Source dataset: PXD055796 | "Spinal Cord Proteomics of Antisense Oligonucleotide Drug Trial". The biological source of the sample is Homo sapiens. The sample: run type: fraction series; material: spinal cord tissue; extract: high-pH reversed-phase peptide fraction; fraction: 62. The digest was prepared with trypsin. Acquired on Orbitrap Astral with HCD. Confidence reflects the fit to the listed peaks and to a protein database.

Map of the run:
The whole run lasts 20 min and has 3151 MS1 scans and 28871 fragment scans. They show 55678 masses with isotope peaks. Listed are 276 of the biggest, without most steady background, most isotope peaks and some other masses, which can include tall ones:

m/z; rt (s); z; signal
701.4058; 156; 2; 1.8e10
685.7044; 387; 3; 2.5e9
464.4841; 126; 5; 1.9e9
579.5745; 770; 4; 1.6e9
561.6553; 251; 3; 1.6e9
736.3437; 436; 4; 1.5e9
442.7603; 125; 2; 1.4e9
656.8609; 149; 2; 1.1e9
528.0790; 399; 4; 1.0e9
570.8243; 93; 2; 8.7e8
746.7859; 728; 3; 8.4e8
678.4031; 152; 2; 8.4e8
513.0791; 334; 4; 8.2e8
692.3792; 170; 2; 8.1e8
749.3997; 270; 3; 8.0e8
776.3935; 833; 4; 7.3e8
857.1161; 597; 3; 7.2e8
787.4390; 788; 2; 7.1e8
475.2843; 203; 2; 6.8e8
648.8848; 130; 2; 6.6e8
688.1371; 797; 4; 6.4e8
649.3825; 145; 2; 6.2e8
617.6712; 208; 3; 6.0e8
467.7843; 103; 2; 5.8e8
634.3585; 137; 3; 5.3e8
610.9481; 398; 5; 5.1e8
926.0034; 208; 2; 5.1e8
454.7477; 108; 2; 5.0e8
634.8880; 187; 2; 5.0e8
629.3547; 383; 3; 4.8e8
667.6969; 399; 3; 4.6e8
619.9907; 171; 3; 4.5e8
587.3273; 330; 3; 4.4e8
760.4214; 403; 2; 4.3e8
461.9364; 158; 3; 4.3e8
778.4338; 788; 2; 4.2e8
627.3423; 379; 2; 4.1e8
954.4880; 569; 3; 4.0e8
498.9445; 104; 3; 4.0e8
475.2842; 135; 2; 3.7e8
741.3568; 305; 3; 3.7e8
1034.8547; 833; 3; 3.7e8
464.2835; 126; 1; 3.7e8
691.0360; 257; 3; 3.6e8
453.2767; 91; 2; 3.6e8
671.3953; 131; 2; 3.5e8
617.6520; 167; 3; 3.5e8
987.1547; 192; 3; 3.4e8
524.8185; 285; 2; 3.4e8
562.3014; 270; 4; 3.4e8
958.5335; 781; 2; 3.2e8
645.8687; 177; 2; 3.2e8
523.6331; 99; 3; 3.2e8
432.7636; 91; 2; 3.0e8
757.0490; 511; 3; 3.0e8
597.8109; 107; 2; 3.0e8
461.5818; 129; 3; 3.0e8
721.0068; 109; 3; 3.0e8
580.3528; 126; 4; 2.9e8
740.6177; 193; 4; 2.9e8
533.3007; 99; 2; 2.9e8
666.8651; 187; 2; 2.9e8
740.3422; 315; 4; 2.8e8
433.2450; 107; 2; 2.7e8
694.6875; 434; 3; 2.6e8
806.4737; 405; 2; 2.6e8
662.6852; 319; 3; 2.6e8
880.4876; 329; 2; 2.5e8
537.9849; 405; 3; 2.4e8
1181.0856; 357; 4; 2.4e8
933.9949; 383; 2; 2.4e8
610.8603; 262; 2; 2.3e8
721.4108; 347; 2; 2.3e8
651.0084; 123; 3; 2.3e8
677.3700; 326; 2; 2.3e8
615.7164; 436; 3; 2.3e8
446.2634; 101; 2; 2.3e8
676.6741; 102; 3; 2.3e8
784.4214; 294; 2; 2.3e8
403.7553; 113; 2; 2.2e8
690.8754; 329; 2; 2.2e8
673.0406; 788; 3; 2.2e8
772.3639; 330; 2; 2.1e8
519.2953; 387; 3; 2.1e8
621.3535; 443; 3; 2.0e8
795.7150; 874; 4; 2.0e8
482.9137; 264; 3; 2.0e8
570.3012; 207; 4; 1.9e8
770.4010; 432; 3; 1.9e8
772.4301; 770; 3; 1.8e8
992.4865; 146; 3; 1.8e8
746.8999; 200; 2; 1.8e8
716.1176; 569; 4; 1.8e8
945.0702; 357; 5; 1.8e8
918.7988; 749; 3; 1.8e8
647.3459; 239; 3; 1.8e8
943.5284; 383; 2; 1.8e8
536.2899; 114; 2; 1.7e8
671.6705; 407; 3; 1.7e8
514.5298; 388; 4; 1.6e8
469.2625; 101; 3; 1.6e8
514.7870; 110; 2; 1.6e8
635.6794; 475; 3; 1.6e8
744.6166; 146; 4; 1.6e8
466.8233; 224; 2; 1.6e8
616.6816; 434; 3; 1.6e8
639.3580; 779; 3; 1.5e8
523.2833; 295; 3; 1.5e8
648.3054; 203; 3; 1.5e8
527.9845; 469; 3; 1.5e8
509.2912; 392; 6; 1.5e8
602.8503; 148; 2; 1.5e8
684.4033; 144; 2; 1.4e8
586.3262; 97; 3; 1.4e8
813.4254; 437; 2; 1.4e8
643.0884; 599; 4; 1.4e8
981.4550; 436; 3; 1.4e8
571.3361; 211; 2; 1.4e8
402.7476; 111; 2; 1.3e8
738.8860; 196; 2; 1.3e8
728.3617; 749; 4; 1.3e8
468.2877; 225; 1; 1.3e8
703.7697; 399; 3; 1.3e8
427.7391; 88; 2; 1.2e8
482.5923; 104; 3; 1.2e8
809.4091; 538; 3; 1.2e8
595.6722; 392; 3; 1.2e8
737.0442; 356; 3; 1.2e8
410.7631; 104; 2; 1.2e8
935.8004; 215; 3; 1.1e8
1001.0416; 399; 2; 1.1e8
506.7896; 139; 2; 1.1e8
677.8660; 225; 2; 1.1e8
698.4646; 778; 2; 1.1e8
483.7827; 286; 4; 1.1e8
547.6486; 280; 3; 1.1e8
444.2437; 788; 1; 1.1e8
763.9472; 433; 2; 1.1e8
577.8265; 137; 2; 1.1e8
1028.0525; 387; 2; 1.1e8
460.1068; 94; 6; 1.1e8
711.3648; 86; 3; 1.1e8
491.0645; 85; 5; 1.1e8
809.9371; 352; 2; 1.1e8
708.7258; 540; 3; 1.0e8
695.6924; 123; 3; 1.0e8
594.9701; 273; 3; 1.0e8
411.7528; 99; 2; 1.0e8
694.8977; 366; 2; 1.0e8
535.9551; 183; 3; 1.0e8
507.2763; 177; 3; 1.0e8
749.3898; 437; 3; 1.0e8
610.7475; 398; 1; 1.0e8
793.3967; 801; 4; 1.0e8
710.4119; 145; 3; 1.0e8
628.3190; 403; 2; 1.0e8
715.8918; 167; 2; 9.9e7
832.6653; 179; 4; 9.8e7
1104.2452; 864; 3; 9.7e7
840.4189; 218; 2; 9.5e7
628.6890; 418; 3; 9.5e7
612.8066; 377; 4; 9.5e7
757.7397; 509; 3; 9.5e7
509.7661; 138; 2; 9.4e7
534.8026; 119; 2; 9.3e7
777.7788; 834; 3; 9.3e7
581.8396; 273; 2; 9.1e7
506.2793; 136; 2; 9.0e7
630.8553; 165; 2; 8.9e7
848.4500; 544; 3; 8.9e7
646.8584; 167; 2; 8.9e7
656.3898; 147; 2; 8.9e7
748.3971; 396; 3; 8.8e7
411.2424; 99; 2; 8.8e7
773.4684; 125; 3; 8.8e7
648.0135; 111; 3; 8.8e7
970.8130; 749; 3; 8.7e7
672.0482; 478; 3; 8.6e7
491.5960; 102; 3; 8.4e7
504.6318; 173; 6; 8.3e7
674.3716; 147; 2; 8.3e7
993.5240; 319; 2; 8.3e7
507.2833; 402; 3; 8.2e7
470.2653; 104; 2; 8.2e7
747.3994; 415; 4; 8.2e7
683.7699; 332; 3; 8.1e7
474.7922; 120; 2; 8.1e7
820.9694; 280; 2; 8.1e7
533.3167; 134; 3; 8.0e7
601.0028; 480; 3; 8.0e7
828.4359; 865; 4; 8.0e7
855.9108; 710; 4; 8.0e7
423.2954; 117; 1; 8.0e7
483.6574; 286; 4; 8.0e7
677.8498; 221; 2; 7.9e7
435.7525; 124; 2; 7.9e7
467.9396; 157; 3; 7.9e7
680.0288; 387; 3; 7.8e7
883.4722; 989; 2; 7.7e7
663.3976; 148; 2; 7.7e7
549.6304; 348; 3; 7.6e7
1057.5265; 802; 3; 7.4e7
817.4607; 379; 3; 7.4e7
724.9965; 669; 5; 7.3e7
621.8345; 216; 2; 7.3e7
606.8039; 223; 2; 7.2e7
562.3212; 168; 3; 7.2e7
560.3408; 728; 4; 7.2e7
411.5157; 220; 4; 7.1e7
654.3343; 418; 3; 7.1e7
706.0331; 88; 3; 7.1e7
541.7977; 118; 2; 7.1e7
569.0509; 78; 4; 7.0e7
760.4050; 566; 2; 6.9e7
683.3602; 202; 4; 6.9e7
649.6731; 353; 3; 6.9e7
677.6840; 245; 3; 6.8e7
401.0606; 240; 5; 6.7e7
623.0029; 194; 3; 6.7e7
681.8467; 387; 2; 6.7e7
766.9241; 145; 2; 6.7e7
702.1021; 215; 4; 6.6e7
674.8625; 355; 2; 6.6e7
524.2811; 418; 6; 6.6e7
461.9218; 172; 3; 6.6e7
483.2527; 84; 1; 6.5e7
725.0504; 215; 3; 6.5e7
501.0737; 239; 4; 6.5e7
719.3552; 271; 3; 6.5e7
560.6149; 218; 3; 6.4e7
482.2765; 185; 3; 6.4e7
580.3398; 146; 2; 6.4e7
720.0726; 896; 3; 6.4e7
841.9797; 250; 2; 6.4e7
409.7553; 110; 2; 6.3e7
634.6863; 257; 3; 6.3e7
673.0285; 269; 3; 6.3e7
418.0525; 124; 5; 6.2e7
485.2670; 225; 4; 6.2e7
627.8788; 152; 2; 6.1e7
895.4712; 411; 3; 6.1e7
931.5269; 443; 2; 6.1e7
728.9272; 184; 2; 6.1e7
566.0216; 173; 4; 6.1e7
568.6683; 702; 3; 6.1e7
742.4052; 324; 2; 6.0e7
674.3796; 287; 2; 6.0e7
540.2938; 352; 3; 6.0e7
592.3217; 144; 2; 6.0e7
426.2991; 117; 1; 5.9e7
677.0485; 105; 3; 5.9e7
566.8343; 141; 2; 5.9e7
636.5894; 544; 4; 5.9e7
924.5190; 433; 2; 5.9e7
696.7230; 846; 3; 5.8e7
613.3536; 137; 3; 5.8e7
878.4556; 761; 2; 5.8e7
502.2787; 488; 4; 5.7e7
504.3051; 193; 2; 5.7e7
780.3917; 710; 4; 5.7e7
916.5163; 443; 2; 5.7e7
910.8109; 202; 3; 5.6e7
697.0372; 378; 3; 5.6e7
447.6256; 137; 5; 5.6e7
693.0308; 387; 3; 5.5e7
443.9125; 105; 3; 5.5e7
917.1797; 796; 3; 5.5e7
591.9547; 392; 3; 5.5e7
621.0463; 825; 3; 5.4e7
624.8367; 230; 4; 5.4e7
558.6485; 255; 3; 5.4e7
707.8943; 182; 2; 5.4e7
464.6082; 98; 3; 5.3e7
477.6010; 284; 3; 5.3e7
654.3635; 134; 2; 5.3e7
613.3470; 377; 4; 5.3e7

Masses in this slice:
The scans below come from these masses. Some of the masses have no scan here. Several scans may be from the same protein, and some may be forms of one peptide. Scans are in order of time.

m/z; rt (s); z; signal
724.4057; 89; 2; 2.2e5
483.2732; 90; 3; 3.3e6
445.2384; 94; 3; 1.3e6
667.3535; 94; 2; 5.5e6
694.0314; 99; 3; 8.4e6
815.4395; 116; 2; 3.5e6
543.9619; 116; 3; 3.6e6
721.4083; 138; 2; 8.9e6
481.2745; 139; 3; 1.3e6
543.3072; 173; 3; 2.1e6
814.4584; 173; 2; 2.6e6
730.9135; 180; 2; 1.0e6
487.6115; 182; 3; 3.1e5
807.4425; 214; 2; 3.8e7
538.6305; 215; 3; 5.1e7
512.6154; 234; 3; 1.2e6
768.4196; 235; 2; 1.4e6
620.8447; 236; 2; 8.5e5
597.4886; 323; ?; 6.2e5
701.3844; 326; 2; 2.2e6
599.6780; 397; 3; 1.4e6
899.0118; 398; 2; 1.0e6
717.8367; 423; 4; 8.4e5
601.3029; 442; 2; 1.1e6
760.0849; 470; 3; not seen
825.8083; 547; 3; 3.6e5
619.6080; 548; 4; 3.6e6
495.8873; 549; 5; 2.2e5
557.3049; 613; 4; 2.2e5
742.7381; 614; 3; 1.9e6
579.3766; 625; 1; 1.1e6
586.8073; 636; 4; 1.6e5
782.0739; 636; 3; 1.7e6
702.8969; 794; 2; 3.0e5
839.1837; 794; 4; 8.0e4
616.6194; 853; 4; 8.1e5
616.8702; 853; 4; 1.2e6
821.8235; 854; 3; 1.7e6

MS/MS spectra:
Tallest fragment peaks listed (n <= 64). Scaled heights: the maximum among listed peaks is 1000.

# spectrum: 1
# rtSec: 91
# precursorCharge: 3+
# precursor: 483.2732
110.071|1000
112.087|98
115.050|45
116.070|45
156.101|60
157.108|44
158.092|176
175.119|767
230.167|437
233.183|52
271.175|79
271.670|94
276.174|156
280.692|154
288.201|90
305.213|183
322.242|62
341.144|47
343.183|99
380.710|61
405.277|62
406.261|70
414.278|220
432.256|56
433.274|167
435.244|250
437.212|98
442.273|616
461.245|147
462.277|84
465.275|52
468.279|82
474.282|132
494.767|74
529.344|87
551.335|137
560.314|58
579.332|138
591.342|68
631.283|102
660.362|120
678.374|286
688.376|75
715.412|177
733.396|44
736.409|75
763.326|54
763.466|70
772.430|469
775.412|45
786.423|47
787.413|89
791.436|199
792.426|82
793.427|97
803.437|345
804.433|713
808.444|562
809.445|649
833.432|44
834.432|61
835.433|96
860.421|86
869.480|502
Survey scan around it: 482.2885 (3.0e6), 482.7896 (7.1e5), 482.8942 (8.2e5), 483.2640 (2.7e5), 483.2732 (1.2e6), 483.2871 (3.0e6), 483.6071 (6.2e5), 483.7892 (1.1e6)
Rank 1: [TMTpro]-HHPGGEQLLR, confident
Ions assigned:
- 175.12: y1
- 288.20: y2
- 529.34: y4
- 715.41: y6
- 772.43: y7
- 869.48: y8
- 435.24: y8++
- 442.27: b1
- 579.33: b2
- 733.40: b4
- 157.11: y1-H2O
- 158.09: y1-NH3
- 271.18: y2-NH3
- 494.77: y9-H2O++
- 414.28: a1
- 551.34: a2
- 115.05: int(GG)
- 341.14: int(PGGE)
- 110.07: immonium H
- 112.09: immonium R-NH3
- 305.21: whole tag

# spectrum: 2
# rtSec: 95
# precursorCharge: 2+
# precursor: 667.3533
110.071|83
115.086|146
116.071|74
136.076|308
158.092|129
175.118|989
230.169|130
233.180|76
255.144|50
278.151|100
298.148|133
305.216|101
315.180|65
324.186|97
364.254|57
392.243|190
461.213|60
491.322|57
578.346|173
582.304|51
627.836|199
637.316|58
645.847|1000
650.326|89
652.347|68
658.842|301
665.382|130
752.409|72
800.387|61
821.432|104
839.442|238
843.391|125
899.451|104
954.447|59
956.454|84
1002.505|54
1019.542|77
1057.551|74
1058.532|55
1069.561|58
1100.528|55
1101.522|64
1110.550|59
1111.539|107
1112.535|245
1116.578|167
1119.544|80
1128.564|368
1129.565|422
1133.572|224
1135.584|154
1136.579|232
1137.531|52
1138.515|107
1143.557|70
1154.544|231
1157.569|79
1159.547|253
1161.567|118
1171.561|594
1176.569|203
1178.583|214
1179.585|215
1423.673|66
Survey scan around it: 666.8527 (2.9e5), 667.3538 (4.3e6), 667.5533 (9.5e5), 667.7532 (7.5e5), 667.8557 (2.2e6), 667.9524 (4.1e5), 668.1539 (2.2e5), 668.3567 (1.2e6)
Rank 1: [TMTpro]-SVSSSSYR[Deamidated]R, fairly confident
Ions assigned:
- 175.12: y1
- 582.30: y4
- 843.39: y7
- 392.24: b1
- 491.32: b2
- 578.35: b3
- 665.38: b4
- 752.41: b5
- 839.44: b6
- 1002.51: b7
- 158.09: y1-NH3
- 315.18: y2-NH3
- 821.43: b6-H2O
- 364.25: a1
- 658.84: precursor-NH3++
- 136.08: immonium Y
- 305.22: whole tag

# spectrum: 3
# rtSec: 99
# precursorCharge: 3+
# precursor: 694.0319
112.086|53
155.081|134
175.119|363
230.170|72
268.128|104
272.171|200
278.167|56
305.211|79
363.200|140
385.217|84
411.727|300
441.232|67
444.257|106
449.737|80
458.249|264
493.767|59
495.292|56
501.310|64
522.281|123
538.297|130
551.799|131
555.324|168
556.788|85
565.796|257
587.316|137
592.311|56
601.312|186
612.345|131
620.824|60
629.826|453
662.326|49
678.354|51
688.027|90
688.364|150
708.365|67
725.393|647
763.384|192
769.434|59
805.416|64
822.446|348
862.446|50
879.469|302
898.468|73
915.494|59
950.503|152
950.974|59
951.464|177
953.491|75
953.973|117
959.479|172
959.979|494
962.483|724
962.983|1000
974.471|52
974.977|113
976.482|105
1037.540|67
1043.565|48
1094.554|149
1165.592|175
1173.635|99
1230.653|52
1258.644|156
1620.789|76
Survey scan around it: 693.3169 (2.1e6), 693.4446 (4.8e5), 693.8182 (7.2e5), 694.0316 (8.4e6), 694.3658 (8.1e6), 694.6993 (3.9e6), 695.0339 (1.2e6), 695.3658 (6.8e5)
Rank 1: [TMTpro]-RGPNGEAGSAGPP[Oxidation]GPP[Oxidation]GLR, leaning
Ions assigned:
- 175.12: y1
- 555.32: y5
- 278.17: y5++
- 612.35: y6
- 725.39: y7
- 363.20: y7++
- 822.45: y8
- 411.73: y8++
- 879.47: y9
- 950.50: y10
- 1037.54: y11
- 1094.55: y12
- 1165.59: y13
- 915.49: b6
- 458.25: b6++
- 493.77: b7++
- 1043.57: b8
- 522.28: b8++
- 565.80: b9++
- 601.31: b10++
- 1258.64: b11
- 629.83: b11++
- 678.35: b12++
- 763.38: b14++
- 953.49: b18++
- 538.30: y5-NH3
- 708.37: y7-NH3
- 805.42: y8-NH3
- 862.45: y9-NH3
- 501.31: b2-NH3
- 769.43: b5-NH3
- 385.22: b5-NH3++
- 898.47: b6-NH3
- 449.74: b6-NH3++
- 556.79: b9-H2O++
- 592.31: b10-H2O++
- 620.82: b11-H2O++
- 1230.65: a11
- 688.03: precursor-H2O+++
- 688.36: precursor-NH3+++
- 155.08: int(GP)
- 268.13: int(GPP[Oxidation])
- 112.09: immonium R-NH3

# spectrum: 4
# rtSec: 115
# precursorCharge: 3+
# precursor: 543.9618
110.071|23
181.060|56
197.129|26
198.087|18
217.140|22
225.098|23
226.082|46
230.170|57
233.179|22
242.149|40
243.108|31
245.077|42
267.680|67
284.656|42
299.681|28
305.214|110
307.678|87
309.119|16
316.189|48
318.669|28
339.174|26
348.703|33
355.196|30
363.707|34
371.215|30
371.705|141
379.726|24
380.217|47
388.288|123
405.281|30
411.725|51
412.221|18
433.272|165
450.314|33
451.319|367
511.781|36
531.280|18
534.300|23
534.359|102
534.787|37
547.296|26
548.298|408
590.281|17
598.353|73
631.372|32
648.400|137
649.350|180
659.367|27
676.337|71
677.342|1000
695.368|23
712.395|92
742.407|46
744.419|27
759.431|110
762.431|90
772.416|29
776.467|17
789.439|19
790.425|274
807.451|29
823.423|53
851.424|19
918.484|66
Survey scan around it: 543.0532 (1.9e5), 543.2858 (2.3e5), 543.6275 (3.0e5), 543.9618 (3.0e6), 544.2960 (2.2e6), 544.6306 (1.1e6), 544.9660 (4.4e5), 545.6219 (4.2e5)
Rank 1: [TMTpro]-QDEIQNM[Oxidation]K[TMTpro], confident
Ions assigned:
- 451.32: y1
- 598.35: y2
- 299.68: y2++
- 712.40: y3
- 433.27: b1
- 548.30: b2
- 677.34: b3
- 790.43: b4
- 918.48: b5
- 534.36: y2-CH4SO
- 267.68: y2-CH4SO++
- 648.40: y3-CH4SO
- 695.37: y3-NH3
- 823.42: y4-NH3
- 412.22: y4-NH3++
- 772.42: b4-H2O
- 405.28: a1
- 649.35: a3
- 762.43: a4
- 242.15: int(IQ)
- 243.11: int(QN)
- 245.08: int(DE)
- 305.21: whole tag

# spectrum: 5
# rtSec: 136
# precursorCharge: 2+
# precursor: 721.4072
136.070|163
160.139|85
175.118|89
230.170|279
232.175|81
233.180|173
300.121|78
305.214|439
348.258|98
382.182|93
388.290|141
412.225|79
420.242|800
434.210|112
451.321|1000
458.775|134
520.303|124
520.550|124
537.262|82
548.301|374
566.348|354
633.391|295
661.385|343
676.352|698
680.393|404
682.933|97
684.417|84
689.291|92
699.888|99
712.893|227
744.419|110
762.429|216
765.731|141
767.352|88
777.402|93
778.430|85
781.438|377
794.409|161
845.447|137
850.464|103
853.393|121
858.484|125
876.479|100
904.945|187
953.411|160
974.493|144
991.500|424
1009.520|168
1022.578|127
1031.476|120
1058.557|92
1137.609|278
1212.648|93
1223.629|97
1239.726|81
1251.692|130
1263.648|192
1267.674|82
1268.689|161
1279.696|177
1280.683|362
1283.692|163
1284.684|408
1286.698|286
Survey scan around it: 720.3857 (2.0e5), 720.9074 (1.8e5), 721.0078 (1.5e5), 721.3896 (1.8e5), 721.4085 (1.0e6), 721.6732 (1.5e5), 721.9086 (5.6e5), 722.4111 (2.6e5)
Rank 1: [TMTpro]-DQLTNDK[TMTpro], confident
Ions assigned:
- 451.32: y1
- 566.35: y2
- 680.39: y3
- 781.44: y4
- 1022.58: y6
- 420.24: b1
- 548.30: b2
- 661.39: b3
- 762.43: b4
- 876.48: b5
- 991.50: b6
- 744.42: b4-H2O
- 520.30: a2
- 633.39: a3
- 712.89: precursor-NH3++
- 305.21: whole tag

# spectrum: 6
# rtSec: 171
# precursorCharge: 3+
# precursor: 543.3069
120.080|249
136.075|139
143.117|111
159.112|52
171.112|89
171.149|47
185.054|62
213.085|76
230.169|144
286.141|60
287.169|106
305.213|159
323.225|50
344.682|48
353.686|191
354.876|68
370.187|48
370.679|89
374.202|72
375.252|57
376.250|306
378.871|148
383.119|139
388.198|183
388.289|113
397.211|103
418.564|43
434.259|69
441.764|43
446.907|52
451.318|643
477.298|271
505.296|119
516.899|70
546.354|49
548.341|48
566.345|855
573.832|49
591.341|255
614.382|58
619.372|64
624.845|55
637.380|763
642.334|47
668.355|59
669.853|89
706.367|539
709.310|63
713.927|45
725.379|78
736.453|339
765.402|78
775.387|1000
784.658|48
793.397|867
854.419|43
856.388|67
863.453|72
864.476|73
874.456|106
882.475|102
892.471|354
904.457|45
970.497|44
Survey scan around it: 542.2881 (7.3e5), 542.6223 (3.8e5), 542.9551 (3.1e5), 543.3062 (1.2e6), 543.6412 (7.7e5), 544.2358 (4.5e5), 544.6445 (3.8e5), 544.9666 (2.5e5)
Rank 1: [TMTpro]-ATNDSVVADK[TMTpro], confident
Ions assigned:
- 451.32: y1
- 566.35: y2
- 637.38: y3
- 736.45: y4
- 376.25: b1
- 477.30: b2
- 591.34: b3
- 706.37: b4
- 793.40: b5
- 892.47: b6
- 619.37: y3-H2O
- 775.39: b5-H2O
- 874.46: b6-H2O
- 765.40: a5
- 864.48: a6
- 143.12: int(VA-CO)
- 171.11: int(VA)
- 286.14: int(VAD)
- 305.21: whole tag

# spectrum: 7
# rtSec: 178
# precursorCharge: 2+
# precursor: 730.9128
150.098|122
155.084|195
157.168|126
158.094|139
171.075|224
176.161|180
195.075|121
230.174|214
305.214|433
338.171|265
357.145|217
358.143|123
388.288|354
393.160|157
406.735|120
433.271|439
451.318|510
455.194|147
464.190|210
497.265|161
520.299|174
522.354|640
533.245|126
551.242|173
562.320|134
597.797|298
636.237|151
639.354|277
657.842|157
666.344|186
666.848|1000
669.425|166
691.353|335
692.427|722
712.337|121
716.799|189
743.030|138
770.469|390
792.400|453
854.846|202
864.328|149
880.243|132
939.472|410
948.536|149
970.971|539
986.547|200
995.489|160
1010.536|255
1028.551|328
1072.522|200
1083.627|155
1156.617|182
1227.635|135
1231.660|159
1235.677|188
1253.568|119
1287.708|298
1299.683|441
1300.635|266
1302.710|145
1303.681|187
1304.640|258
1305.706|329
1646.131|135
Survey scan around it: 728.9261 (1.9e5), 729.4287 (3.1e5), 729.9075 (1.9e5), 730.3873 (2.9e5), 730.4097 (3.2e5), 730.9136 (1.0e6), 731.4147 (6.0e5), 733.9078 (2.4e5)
Rank 1: [TMTpro]-QEETFAK[TMTpro], confident
Ions assigned:
- 451.32: y1
- 522.35: y2
- 669.43: y3
- 770.47: y4
- 1028.55: y6
- 433.27: b1
- 691.35: b3
- 792.40: b4
- 939.47: b5
- 1010.54: y6-H2O
- 305.21: whole tag

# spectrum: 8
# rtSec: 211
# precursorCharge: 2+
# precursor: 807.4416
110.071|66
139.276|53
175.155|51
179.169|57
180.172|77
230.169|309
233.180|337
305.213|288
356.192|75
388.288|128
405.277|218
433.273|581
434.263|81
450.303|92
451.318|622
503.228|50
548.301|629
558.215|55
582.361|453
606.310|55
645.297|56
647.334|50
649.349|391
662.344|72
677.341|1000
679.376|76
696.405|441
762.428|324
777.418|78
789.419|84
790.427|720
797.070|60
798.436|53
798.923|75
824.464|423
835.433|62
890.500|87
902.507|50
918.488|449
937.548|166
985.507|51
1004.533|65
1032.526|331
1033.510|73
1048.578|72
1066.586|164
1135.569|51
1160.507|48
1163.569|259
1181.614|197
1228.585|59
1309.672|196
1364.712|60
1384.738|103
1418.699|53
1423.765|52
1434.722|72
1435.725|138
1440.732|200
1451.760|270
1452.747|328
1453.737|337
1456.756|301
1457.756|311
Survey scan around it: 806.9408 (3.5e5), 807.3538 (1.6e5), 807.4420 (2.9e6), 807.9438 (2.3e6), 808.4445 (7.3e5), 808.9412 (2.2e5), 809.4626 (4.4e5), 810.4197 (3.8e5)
Compared with scan 4, this peptide measures about 15.99 Da lighter. Shared peaks include scan 4's b1, b2, b3, b4, b5 and y1. Shifted by that mass: that scan's y2 to 582.36, y3 to 696.41.
Rank 1: [TMTpro]-QDEIQNMK[TMTpro], confident
Ions assigned:
- 451.32: y1
- 582.36: y2
- 696.41: y3
- 824.46: y4
- 937.55: y5
- 1066.59: y6
- 1181.61: y7
- 433.27: b1
- 548.30: b2
- 677.34: b3
- 790.43: b4
- 918.49: b5
- 1032.53: b6
- 1163.57: b7
- 679.38: y3-NH3
- 1048.58: y6-H2O
- 405.28: a1
- 649.35: a3
- 762.43: a4
- 1004.53: a6
- 1135.57: a7
- 798.44: precursor-H2O++
- 798.92: precursor-NH3++
- 356.19: int(IQN)
- 305.21: whole tag

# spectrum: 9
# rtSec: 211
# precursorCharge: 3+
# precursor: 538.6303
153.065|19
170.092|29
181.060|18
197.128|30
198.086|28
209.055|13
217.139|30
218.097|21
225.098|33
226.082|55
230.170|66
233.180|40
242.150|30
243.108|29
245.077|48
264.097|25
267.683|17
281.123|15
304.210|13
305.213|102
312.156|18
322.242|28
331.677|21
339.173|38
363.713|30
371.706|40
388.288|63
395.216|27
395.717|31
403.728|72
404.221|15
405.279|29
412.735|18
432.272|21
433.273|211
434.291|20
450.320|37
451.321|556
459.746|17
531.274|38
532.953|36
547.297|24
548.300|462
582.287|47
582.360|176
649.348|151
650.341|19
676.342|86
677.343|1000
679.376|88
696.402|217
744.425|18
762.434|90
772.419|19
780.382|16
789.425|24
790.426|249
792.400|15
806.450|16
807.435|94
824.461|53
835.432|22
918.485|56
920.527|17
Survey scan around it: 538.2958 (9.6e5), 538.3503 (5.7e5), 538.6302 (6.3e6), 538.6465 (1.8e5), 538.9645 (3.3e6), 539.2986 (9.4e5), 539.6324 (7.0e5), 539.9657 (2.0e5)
The same neutral mass as scan 8, in a different charge state and at about the same time. The peaks in common include scan 8's b2, b3, b4, b5, y1, y2, y3 and y4.
Rank 1: [TMTpro]-QDEIQNMK[TMTpro], confident
Ions assigned:
- 451.32: y1
- 582.36: y2
- 696.40: y3
- 824.46: y4
- 412.74: y4++
- 433.27: b1
- 548.30: b2
- 677.34: b3
- 790.43: b4
- 918.49: b5
- 434.29: y1-NH3
- 679.38: y3-NH3
- 806.45: y4-H2O
- 807.44: y4-NH3
- 404.22: y4-NH3++
- 920.53: y5-NH3
- 531.27: b2-NH3
- 772.42: b4-H2O
- 405.28: a1
- 649.35: a3
- 762.43: a4
- 532.95: precursor-NH3+++
- 242.15: int(IQ)
- 243.11: int(QN)
- 245.08: int(DE)
- 305.21: whole tag

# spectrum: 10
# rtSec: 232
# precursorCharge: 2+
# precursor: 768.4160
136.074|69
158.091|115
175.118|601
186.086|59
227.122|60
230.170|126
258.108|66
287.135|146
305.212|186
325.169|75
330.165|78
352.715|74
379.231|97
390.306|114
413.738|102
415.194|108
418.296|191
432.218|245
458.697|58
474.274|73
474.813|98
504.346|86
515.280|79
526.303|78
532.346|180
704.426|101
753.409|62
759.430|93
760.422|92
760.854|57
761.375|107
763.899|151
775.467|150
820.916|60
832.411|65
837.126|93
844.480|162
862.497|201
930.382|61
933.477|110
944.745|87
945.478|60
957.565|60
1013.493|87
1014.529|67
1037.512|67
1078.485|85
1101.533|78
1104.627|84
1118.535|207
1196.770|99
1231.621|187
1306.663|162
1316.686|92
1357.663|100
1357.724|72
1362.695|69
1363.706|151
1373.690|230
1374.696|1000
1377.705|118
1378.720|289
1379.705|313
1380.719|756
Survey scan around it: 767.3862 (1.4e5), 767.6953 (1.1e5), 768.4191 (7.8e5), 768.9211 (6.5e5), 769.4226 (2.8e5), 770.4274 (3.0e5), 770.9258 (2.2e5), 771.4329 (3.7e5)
Rank 1: [TMTpro]-LNATASLEQER, confident
Ions assigned:
- 175.12: y1
- 432.22: y3
- 761.38: y6
- 832.41: y7
- 933.48: y8
- 1118.54: y10
- 418.30: b1
- 532.35: b2
- 704.43: b4
- 775.47: b5
- 862.50: b6
- 1104.63: b8
- 158.09: y1-NH3
- 287.14: y2-NH3
- 415.19: y3-NH3
- 1101.53: y10-NH3
- 844.48: b6-H2O
- 957.57: b7-H2O
- 390.31: a1
- 504.35: a2
- 759.43: precursor-H2O++
- 330.17: int(SLE)
- 305.21: whole tag

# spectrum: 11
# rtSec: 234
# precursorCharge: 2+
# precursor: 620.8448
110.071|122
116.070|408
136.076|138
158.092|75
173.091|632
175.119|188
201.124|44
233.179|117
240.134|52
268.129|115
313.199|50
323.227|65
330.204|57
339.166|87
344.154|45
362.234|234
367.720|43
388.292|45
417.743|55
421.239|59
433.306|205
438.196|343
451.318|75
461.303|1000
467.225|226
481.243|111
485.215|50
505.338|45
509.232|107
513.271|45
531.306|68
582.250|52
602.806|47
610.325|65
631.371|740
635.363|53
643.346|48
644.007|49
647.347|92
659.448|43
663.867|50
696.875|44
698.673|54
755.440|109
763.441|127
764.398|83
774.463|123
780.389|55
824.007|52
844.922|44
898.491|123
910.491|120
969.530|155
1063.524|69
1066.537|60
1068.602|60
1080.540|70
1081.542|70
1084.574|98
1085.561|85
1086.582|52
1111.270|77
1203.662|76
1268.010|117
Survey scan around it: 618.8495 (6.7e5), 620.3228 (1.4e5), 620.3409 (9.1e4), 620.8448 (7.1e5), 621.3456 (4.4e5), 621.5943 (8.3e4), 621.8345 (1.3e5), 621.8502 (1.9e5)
Rank 1: [TMTpro]-QLIDYER, leaning
Ions assigned:
- 175.12: y1
- 467.23: y3
- 582.25: y4
- 659.45: b3
- 774.46: b4
- 158.09: y1-NH3
- 339.17: y5-H2O++
- 136.08: immonium Y

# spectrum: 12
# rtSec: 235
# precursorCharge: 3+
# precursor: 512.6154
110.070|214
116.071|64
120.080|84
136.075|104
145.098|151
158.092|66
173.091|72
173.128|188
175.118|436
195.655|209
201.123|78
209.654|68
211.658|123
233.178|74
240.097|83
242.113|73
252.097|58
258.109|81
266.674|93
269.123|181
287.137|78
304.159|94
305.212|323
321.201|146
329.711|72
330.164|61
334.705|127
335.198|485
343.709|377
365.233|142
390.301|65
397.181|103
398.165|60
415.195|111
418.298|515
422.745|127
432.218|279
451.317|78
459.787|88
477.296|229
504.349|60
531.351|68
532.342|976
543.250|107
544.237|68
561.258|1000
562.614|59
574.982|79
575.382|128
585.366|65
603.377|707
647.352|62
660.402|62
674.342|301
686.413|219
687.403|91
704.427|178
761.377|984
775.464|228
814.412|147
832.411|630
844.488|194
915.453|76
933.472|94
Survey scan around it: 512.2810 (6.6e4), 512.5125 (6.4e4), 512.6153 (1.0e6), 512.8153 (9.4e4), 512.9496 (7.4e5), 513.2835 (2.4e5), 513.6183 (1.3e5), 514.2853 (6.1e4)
Same neutral mass as scan 10, in a different charge state and at about the same time. The peaks in common include scan 10's b2, b4, b5, y1, y3, y6, y7 and y8.
Rank 1: [TMTpro]-LNATASLEQER, confident
Ions assigned:
- 175.12: y1
- 304.16: y2
- 432.22: y3
- 561.26: y4
- 674.34: y5
- 761.38: y6
- 832.41: y7
- 933.47: y8
- 418.30: b1
- 532.34: b2
- 603.38: b3
- 704.43: b4
- 775.46: b5
- 158.09: y1-NH3
- 287.14: y2-NH3
- 415.20: y3-NH3
- 543.25: y4-H2O
- 544.24: y4-NH3
- 814.41: y7-H2O
- 915.45: y8-H2O
- 585.37: b3-H2O
- 686.41: b4-H2O
- 687.40: b4-NH3
- 844.49: b6-H2O
- 390.30: a1
- 504.35: a2
- 575.38: a3
- 145.10: int(AT-CO)
- 173.09: int(AT)
- 173.13: int(SL-CO)
- 201.12: int(SL)
- 240.10: int(EQ-H2O)
- 258.11: int(EQ)
- 330.16: int(SLE)
- 305.21: whole tag

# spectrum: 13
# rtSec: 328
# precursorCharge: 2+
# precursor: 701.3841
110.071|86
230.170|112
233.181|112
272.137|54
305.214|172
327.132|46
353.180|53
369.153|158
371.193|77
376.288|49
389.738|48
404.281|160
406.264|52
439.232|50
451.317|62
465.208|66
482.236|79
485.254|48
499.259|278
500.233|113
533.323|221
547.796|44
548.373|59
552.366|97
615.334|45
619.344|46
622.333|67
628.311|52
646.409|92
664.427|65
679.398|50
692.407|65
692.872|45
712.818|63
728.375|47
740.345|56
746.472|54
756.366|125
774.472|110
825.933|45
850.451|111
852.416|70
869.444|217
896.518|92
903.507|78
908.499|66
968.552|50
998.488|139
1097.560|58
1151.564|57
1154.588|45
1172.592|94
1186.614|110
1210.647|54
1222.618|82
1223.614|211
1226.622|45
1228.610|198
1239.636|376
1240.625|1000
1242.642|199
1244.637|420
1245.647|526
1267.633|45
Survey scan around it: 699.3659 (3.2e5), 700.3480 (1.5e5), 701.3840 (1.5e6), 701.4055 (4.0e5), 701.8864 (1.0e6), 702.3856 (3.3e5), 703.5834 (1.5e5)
Rank 1: [TMTpro]-VELQELND[Dehydrated]R, fairly confident
Ions assigned:
- 272.14: y2
- 499.26: y4
- 628.31: y5
- 756.37: y6
- 869.44: y7
- 998.49: y8
- 404.28: b1
- 533.32: b2
- 646.41: b3
- 774.47: b4
- 903.51: b5
- 369.15: y3-NH3
- 482.24: y4-NH3
- 852.42: y7-NH3
- 1210.65: b8-NH3
- 376.29: a1
- 746.47: a4
- 692.87: precursor-NH3++
- 353.18: int(ELQ-H2O)
- 371.19: int(ELQ)
- 500.23: int(ELQE)
- 305.21: whole tag

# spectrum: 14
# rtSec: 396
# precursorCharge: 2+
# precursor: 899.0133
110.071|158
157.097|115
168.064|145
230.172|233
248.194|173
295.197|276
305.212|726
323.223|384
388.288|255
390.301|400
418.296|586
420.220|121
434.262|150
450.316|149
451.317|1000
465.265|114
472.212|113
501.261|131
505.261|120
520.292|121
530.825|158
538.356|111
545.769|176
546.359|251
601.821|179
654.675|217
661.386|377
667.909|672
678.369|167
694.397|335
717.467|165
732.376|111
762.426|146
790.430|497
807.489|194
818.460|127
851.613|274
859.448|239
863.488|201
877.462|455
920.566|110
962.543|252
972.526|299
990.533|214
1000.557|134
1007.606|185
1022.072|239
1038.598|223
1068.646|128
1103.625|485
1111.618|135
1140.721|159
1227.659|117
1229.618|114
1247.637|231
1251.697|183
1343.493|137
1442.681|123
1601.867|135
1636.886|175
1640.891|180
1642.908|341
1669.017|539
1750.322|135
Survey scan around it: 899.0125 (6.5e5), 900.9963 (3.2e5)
Rank 1: [TMTpro]-IQDESLINEK[TMTpro], confident
Ions assigned:
- 451.32: y1
- 694.40: y3
- 807.49: y4
- 920.57: y5
- 1007.61: y6
- 1251.70: y8
- 418.30: b1
- 546.36: b2
- 661.39: b3
- 790.43: b4
- 877.46: b5
- 990.53: b6
- 1103.63: b7
- 859.45: b5-H2O
- 972.53: b6-H2O
- 390.30: a1
- 762.43: a4
- 962.54: a6
- 305.21: whole tag

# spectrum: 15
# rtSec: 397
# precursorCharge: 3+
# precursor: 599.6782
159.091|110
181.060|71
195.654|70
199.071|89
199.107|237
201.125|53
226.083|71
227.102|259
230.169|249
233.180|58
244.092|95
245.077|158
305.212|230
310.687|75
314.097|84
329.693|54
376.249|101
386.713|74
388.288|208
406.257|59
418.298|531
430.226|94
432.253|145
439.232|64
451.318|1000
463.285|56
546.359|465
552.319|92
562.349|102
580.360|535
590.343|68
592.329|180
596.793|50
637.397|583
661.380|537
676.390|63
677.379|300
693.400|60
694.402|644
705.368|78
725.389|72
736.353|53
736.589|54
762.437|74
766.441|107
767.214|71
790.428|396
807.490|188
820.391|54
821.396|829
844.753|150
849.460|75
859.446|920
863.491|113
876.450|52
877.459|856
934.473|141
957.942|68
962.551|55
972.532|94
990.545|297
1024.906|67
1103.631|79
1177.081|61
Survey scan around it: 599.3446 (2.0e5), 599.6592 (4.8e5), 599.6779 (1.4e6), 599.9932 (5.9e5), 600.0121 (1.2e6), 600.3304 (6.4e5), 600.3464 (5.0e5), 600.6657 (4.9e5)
The same neutral mass as scan 14, at another charge and at about the same time. Recurring here: scan 14's b3, b4, b5, b6, b7, y1, y3 and y4.
Rank 1: [TMTpro]-IQDESLINEK[TMTpro], confident
Ions assigned:
- 451.32: y1
- 580.36: y2
- 694.40: y3
- 807.49: y4
- 418.30: b1
- 546.36: b2
- 661.38: b3
- 790.43: b4
- 877.46: b5
- 990.55: b6
- 1103.63: b7
- 562.35: y2-H2O
- 676.39: y3-H2O
- 677.38: y3-NH3
- 859.45: b5-H2O
- 972.53: b6-H2O
- 762.44: a4
- 849.46: a5
- 962.55: a6
- 201.13: int(SL)
- 244.09: int(QD)
- 245.08: int(DE)
- 305.21: whole tag

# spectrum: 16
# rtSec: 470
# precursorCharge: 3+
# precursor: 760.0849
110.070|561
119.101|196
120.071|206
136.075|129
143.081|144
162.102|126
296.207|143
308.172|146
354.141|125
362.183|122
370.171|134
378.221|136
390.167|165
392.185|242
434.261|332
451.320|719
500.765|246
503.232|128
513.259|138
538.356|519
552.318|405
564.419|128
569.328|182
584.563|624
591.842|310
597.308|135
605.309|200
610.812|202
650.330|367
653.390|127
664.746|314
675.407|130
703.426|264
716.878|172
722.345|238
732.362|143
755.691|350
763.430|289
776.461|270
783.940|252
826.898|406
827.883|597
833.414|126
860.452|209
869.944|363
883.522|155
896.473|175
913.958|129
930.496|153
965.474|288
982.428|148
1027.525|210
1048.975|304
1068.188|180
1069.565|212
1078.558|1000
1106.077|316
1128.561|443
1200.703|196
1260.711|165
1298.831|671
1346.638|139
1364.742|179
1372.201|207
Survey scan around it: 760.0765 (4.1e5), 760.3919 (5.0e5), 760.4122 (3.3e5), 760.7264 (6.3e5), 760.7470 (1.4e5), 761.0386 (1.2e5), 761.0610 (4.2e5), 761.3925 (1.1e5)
Rank 1: [TMTpro]-ETN[Deamidated]LDSLPLVDTHSK[TMTpro], confident
Ions assigned:
- 451.32: y1
- 538.36: y2
- 675.41: y3
- 776.46: y4
- 552.32: y7++
- 1200.70: y8
- 434.26: b1
- 650.33: b3
- 763.43: b4
- 965.47: b6
- 1078.56: b7
- 591.84: y8-H2O++
- 354.14: int(DTH)
- 110.07: immonium H

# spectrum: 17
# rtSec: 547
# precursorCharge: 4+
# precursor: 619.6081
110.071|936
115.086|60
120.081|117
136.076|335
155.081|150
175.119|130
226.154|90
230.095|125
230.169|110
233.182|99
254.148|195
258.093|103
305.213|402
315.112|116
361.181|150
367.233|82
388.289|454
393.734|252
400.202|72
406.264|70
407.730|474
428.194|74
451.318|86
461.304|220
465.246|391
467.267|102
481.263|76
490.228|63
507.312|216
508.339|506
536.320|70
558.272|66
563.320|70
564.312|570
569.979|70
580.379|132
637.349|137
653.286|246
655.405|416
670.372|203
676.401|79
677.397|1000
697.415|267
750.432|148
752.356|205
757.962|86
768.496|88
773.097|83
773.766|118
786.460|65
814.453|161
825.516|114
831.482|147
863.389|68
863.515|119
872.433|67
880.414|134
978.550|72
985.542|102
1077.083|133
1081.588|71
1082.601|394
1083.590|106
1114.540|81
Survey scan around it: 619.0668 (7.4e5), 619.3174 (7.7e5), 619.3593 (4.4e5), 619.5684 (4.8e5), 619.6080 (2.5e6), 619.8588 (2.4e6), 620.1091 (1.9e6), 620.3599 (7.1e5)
Rank 1: [TMTpro]-C[Carbamidomethyl]VLHFK[TMTpro]PC[Carbamidomethyl]GLFGK[TMTpro], confident
Ions assigned:
- 451.32: y1
- 508.34: y2
- 655.41: y3
- 768.50: y4
- 825.52: y5
- 985.54: y6
- 1082.60: y7
- 757.96: y8++
- 831.48: y9++
- 465.25: b1
- 564.31: b2
- 677.40: b3
- 814.45: b4
- 407.73: b4++
- 481.26: b5++
- 697.42: b6++
- 569.98: b9+++
- 536.32: a2
- 786.46: a4
- 315.11: int(PC[Carbamidomethyl]G)
- 428.19: int(PC[Carbamidomethyl]GL)
- 580.38: int(FK[TMTpro])
- 110.07: immonium H
- 120.08: immonium F
- 305.21: whole tag

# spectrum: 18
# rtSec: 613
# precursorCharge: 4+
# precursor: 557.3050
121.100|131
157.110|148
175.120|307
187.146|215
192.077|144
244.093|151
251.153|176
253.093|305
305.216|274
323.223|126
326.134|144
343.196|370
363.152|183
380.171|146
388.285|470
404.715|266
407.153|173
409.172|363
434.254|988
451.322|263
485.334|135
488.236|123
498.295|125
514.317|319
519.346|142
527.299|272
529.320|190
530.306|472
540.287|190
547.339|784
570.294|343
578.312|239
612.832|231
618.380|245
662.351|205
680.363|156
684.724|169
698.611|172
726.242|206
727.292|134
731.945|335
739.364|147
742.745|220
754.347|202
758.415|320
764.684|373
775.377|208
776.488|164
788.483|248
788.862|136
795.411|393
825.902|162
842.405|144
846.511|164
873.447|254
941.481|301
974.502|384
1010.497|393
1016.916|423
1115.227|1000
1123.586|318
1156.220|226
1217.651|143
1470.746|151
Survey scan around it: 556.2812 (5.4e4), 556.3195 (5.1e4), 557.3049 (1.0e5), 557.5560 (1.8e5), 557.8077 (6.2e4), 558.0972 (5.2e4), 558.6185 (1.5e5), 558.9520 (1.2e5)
Rank 1: [TMTpro]-EIIQDVTLHDLDVANAR, confident
Ions assigned:
- 175.12: y1
- 530.31: y5
- 758.42: y7
- 873.45: y8
- 1010.50: y9
- 1123.59: y10
- 612.83: y11++
- 662.35: y12++
- 434.25: b1
- 547.34: b2
- 788.48: b4
- 157.11: y1-H2O
- 775.38: y14-NH3++
- 529.32: b2-H2O
- 519.35: a2
- 742.75: precursor+++
- 305.22: whole tag

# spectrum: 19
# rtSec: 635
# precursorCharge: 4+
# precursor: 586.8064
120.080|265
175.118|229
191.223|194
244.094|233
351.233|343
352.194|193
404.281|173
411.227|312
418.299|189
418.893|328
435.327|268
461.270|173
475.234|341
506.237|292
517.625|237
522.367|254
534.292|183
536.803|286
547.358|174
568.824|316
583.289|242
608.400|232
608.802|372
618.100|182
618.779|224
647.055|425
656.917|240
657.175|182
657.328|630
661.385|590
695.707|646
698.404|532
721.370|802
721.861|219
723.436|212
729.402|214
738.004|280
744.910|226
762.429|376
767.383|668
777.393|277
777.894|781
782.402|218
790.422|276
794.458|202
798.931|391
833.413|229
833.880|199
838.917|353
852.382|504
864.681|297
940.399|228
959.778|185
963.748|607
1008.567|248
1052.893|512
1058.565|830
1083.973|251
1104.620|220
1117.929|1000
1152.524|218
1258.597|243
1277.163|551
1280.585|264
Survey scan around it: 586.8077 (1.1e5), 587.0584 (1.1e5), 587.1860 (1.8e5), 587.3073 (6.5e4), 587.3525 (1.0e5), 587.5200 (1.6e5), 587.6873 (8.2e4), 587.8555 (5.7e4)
Rank 1: [TMTpro]-LQDEIQN[Deamidated]MK[TMTpro]EEMAR, fairly confident
Ions assigned:
- 175.12: y1
- 506.24: y4
- 534.29: y6++
- 657.33: y8++
- 721.37: y9++
- 777.89: y10++
- 418.30: b1
- 661.39: b3
- 790.42: b4
- 833.41: y11-H2O++
- 762.43: a4

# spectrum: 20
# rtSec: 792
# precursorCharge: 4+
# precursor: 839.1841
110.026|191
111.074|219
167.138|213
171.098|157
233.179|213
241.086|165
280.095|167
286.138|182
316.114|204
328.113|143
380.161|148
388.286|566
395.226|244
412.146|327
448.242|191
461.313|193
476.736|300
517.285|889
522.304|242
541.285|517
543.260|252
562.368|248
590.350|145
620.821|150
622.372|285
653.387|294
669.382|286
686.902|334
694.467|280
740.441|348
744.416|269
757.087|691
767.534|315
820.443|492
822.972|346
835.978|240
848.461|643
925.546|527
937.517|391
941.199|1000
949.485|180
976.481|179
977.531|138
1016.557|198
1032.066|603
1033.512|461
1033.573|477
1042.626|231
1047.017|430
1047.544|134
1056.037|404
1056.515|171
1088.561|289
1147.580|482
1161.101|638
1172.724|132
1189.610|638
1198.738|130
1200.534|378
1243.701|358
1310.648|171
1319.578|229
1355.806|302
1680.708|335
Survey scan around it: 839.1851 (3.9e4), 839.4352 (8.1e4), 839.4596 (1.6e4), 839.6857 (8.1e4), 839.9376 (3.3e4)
Rank 1: [TMTpro]-GLEDGEAGEEEEK[TMTpro]EPLPSLDVFLSR, fairly confident
Ions assigned:
- 522.30: y4
- 1033.57: y9
- 517.29: y9++
- 1243.70: y11
- 1032.07: y15++
- 1189.61: y18++
- 976.48: b7
- 1033.51: b8
- 1056.04: b14++
- 1161.10: b16++
- 1016.56: y9-NH3
- 1047.02: b14-H2O++
- 316.11: int(GEE)
- 395.23: int(PLPS)

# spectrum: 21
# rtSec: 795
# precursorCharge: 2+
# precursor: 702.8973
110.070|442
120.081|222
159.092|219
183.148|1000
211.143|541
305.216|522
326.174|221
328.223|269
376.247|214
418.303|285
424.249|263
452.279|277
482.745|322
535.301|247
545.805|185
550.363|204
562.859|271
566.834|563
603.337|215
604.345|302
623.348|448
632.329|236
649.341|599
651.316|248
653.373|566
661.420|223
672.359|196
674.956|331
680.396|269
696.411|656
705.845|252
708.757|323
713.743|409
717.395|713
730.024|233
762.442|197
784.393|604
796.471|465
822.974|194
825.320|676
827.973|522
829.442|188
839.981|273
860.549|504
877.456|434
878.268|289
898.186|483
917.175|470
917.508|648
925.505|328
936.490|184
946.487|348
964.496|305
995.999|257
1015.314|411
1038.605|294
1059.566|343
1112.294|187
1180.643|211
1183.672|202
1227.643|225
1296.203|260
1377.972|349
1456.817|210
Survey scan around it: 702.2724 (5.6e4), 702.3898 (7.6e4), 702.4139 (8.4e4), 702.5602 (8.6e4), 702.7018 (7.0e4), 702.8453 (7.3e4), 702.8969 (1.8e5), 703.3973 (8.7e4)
Rank 1: [TMTpro]-ETNLDSLPLV, fairly confident
Ions assigned:
- 328.22: y3
- 535.30: b2
- 649.34: b3
- 762.44: b4
- 877.46: b5
- 964.50: b6
- 632.33: b3-NH3
- 946.49: b6-H2O
- 1059.57: b7-H2O
- 936.49: a6
- 305.22: whole tag

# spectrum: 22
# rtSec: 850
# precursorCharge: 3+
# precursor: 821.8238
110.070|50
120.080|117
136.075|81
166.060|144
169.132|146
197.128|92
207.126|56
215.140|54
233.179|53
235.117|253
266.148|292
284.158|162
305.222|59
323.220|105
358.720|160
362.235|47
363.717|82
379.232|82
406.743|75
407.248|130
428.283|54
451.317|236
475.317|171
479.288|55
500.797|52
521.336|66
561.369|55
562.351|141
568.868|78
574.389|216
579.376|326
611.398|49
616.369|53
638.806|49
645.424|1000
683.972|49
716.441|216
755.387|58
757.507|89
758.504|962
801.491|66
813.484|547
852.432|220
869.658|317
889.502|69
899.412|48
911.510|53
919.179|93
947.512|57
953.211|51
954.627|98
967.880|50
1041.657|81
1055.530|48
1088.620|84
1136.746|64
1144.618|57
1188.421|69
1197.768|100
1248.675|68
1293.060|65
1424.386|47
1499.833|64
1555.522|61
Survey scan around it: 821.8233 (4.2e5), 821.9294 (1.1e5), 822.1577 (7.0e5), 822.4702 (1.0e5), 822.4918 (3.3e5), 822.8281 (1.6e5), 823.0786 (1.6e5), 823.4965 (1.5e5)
Rank 1: [TMTpro]-GLVAIPVSIFYSVPHQK[TMTpro], confident
Ions assigned:
- 451.32: y1
- 579.38: y2
- 716.44: y3
- 358.72: y3++
- 813.48: y4
- 407.25: y4++
- 362.24: b1
- 475.32: b2
- 574.39: b3
- 645.42: b4
- 758.50: b5
- 954.63: b7
- 1041.66: b8
- 561.37: y2-H2O
- 562.35: y2-NH3
- 1136.75: b9-H2O
- 169.13: int(PV-CO)
- 197.13: int(PV)
- 235.12: int(PH)
- 266.15: int(PVS-H2O)
- 284.16: int(PVS)
- 110.07: immonium H
- 120.08: immonium F
- 136.08: immonium Y

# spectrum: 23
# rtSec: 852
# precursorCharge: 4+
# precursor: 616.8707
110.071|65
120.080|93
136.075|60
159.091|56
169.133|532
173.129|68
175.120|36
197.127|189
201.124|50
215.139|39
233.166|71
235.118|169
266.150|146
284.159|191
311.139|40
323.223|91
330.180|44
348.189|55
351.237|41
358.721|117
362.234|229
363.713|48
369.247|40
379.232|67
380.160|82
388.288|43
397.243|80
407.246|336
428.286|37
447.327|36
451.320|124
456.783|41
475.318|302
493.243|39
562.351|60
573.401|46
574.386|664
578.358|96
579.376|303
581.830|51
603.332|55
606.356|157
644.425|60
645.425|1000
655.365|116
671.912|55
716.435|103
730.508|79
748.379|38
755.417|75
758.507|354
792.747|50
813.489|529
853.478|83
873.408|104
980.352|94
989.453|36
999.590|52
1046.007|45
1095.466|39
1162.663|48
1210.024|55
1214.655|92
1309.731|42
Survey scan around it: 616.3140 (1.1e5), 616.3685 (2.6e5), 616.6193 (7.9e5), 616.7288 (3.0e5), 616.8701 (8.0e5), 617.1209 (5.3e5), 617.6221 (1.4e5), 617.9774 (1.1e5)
Rank 1: [TMTpro]-GLVAIPVSIFYSVPHQK[TMTpro] as its M+1 isotope, confident
Ions assigned:
- 451.32: y1
- 579.38: y2
- 716.44: y3
- 358.72: y3++
- 813.49: y4
- 407.25: y4++
- 456.78: y5++
- 999.59: y6
- 1162.66: y7
- 581.83: y7++
- 1309.73: y8
- 655.37: y8++
- 755.42: y10++
- 853.48: y12++
- 362.23: b1
- 475.32: b2
- 574.39: b3
- 645.43: b4
- 758.51: b5
- 562.35: y2-NH3
- 447.33: a2
- 730.51: a5
- 169.13: int(PV-CO)
- 173.13: int(SI-CO)
- 197.13: int(PV)
- 201.12: int(SI)
- 235.12: int(PH)
- 266.15: int(PVS-H2O)
- 284.16: int(PVS)
- 311.14: int(FY)
- 330.18: int(SIF-H2O)
- 348.19: int(SIF)
- 397.24: int(IPVS)
- 110.07: immonium H
- 120.08: immonium F
- 136.08: immonium Y

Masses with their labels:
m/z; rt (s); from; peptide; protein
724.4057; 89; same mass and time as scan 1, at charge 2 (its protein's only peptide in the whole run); [TMTpro]-HHPGGEQLLR; FA2H (rests on one peptide)
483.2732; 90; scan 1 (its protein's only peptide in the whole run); [TMTpro]-HHPGGEQLLR; FA2H (rests on one peptide)
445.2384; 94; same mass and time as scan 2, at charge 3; [TMTpro]-SVSSSSYR[Deamidated]R; VIM
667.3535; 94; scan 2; [TMTpro]-SVSSSSYR[Deamidated]R; VIM
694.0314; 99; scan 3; [TMTpro]-RGPNGEAGSAGPP[Oxidation]GPP[Oxidation]GLR (uncertain); COL1A2, if the peptide is right
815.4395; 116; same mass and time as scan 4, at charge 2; [TMTpro]-QDEIQNM[Oxidation]K[TMTpro]; VIM
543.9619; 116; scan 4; [TMTpro]-QDEIQNM[Oxidation]K[TMTpro]; VIM
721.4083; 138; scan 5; [TMTpro]-DQLTNDK[TMTpro]; VIM
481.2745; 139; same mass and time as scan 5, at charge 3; [TMTpro]-DQLTNDK[TMTpro]; VIM
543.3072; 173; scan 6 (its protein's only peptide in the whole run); [TMTpro]-ATNDSVVADK[TMTpro]; PSMB10 (rests on one peptide)
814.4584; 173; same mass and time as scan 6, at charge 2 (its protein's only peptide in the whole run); [TMTpro]-ATNDSVVADK[TMTpro]; PSMB10 (rests on one peptide)
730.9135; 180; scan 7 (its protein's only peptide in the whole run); [TMTpro]-QEETFAK[TMTpro]; XPC (rests on one peptide)
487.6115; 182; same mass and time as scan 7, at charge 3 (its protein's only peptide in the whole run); [TMTpro]-QEETFAK[TMTpro]; XPC (rests on one peptide)
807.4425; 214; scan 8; [TMTpro]-QDEIQNMK[TMTpro]; VIM
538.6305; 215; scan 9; [TMTpro]-QDEIQNMK[TMTpro]; VIM
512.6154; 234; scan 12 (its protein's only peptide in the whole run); [TMTpro]-LNATASLEQER; WFS1 (rests on one peptide)
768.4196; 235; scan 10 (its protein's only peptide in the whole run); [TMTpro]-LNATASLEQER; WFS1 (rests on one peptide)
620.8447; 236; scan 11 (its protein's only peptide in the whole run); [TMTpro]-QLIDYER (uncertain); DUSP14, if the peptide is right (rests on one peptide)
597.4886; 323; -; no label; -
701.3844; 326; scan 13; [TMTpro]-VELQELND[Dehydrated]R; VIM (or a close relative)
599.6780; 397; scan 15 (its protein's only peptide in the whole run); [TMTpro]-IQDESLINEK[TMTpro]; ANKRD44 (rests on one peptide)
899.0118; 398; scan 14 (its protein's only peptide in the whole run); [TMTpro]-IQDESLINEK[TMTpro]; ANKRD44 (rests on one peptide)
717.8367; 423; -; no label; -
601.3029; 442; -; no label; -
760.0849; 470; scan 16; [TMTpro]-ETN[Deamidated]LDSLPLVDTHSK[TMTpro]; VIM
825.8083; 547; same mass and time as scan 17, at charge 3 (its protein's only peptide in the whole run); [TMTpro]-C[Carbamidomethyl]VLHFK[TMTpro]PC[Carbamidomethyl]GLFGK[TMTpro]; OSBPL2 (rests on one peptide)
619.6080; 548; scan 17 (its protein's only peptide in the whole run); [TMTpro]-C[Carbamidomethyl]VLHFK[TMTpro]PC[Carbamidomethyl]GLFGK[TMTpro]; OSBPL2 (rests on one peptide)
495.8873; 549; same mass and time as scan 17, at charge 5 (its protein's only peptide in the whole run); [TMTpro]-C[Carbamidomethyl]VLHFK[TMTpro]PC[Carbamidomethyl]GLFGK[TMTpro]; OSBPL2 (rests on one peptide)
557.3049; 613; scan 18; [TMTpro]-EIIQDVTLHDLDVANAR; RUVBL1
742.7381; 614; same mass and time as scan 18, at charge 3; [TMTpro]-EIIQDVTLHDLDVANAR; RUVBL1
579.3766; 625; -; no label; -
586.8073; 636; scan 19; [TMTpro]-LQDEIQN[Deamidated]MK[TMTpro]EEMAR; VIM
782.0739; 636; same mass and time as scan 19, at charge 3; [TMTpro]-LQDEIQN[Deamidated]MK[TMTpro]EEMAR; VIM
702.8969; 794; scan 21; [TMTpro]-ETNLDSLPLV; VIM
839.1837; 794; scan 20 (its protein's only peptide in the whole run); [TMTpro]-GLEDGEAGEEEEK[TMTpro]EPLPSLDVFLSR; ESS2 (rests on one peptide)
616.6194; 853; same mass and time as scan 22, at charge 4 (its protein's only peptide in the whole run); [TMTpro]-GLVAIPVSIFYSVPHQK[TMTpro]; KYAT1 (rests on one peptide)
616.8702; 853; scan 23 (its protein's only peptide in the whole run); [TMTpro]-GLVAIPVSIFYSVPHQK[TMTpro] as its M+1 isotope; KYAT1 (rests on one peptide)
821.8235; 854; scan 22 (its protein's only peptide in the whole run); [TMTpro]-GLVAIPVSIFYSVPHQK[TMTpro]; KYAT1 (rests on one peptide)

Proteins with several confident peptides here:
- Scans 2, 4, 5, 8, 9, 13, 16, 19 and 21: 7 peptides of Vimentin (VIM, P08670). These scans cover residues 5-13, 105-113, 162-168, 365-378 and 425-439 of its 466 residues. 1 of the peptides could also come from a close relative.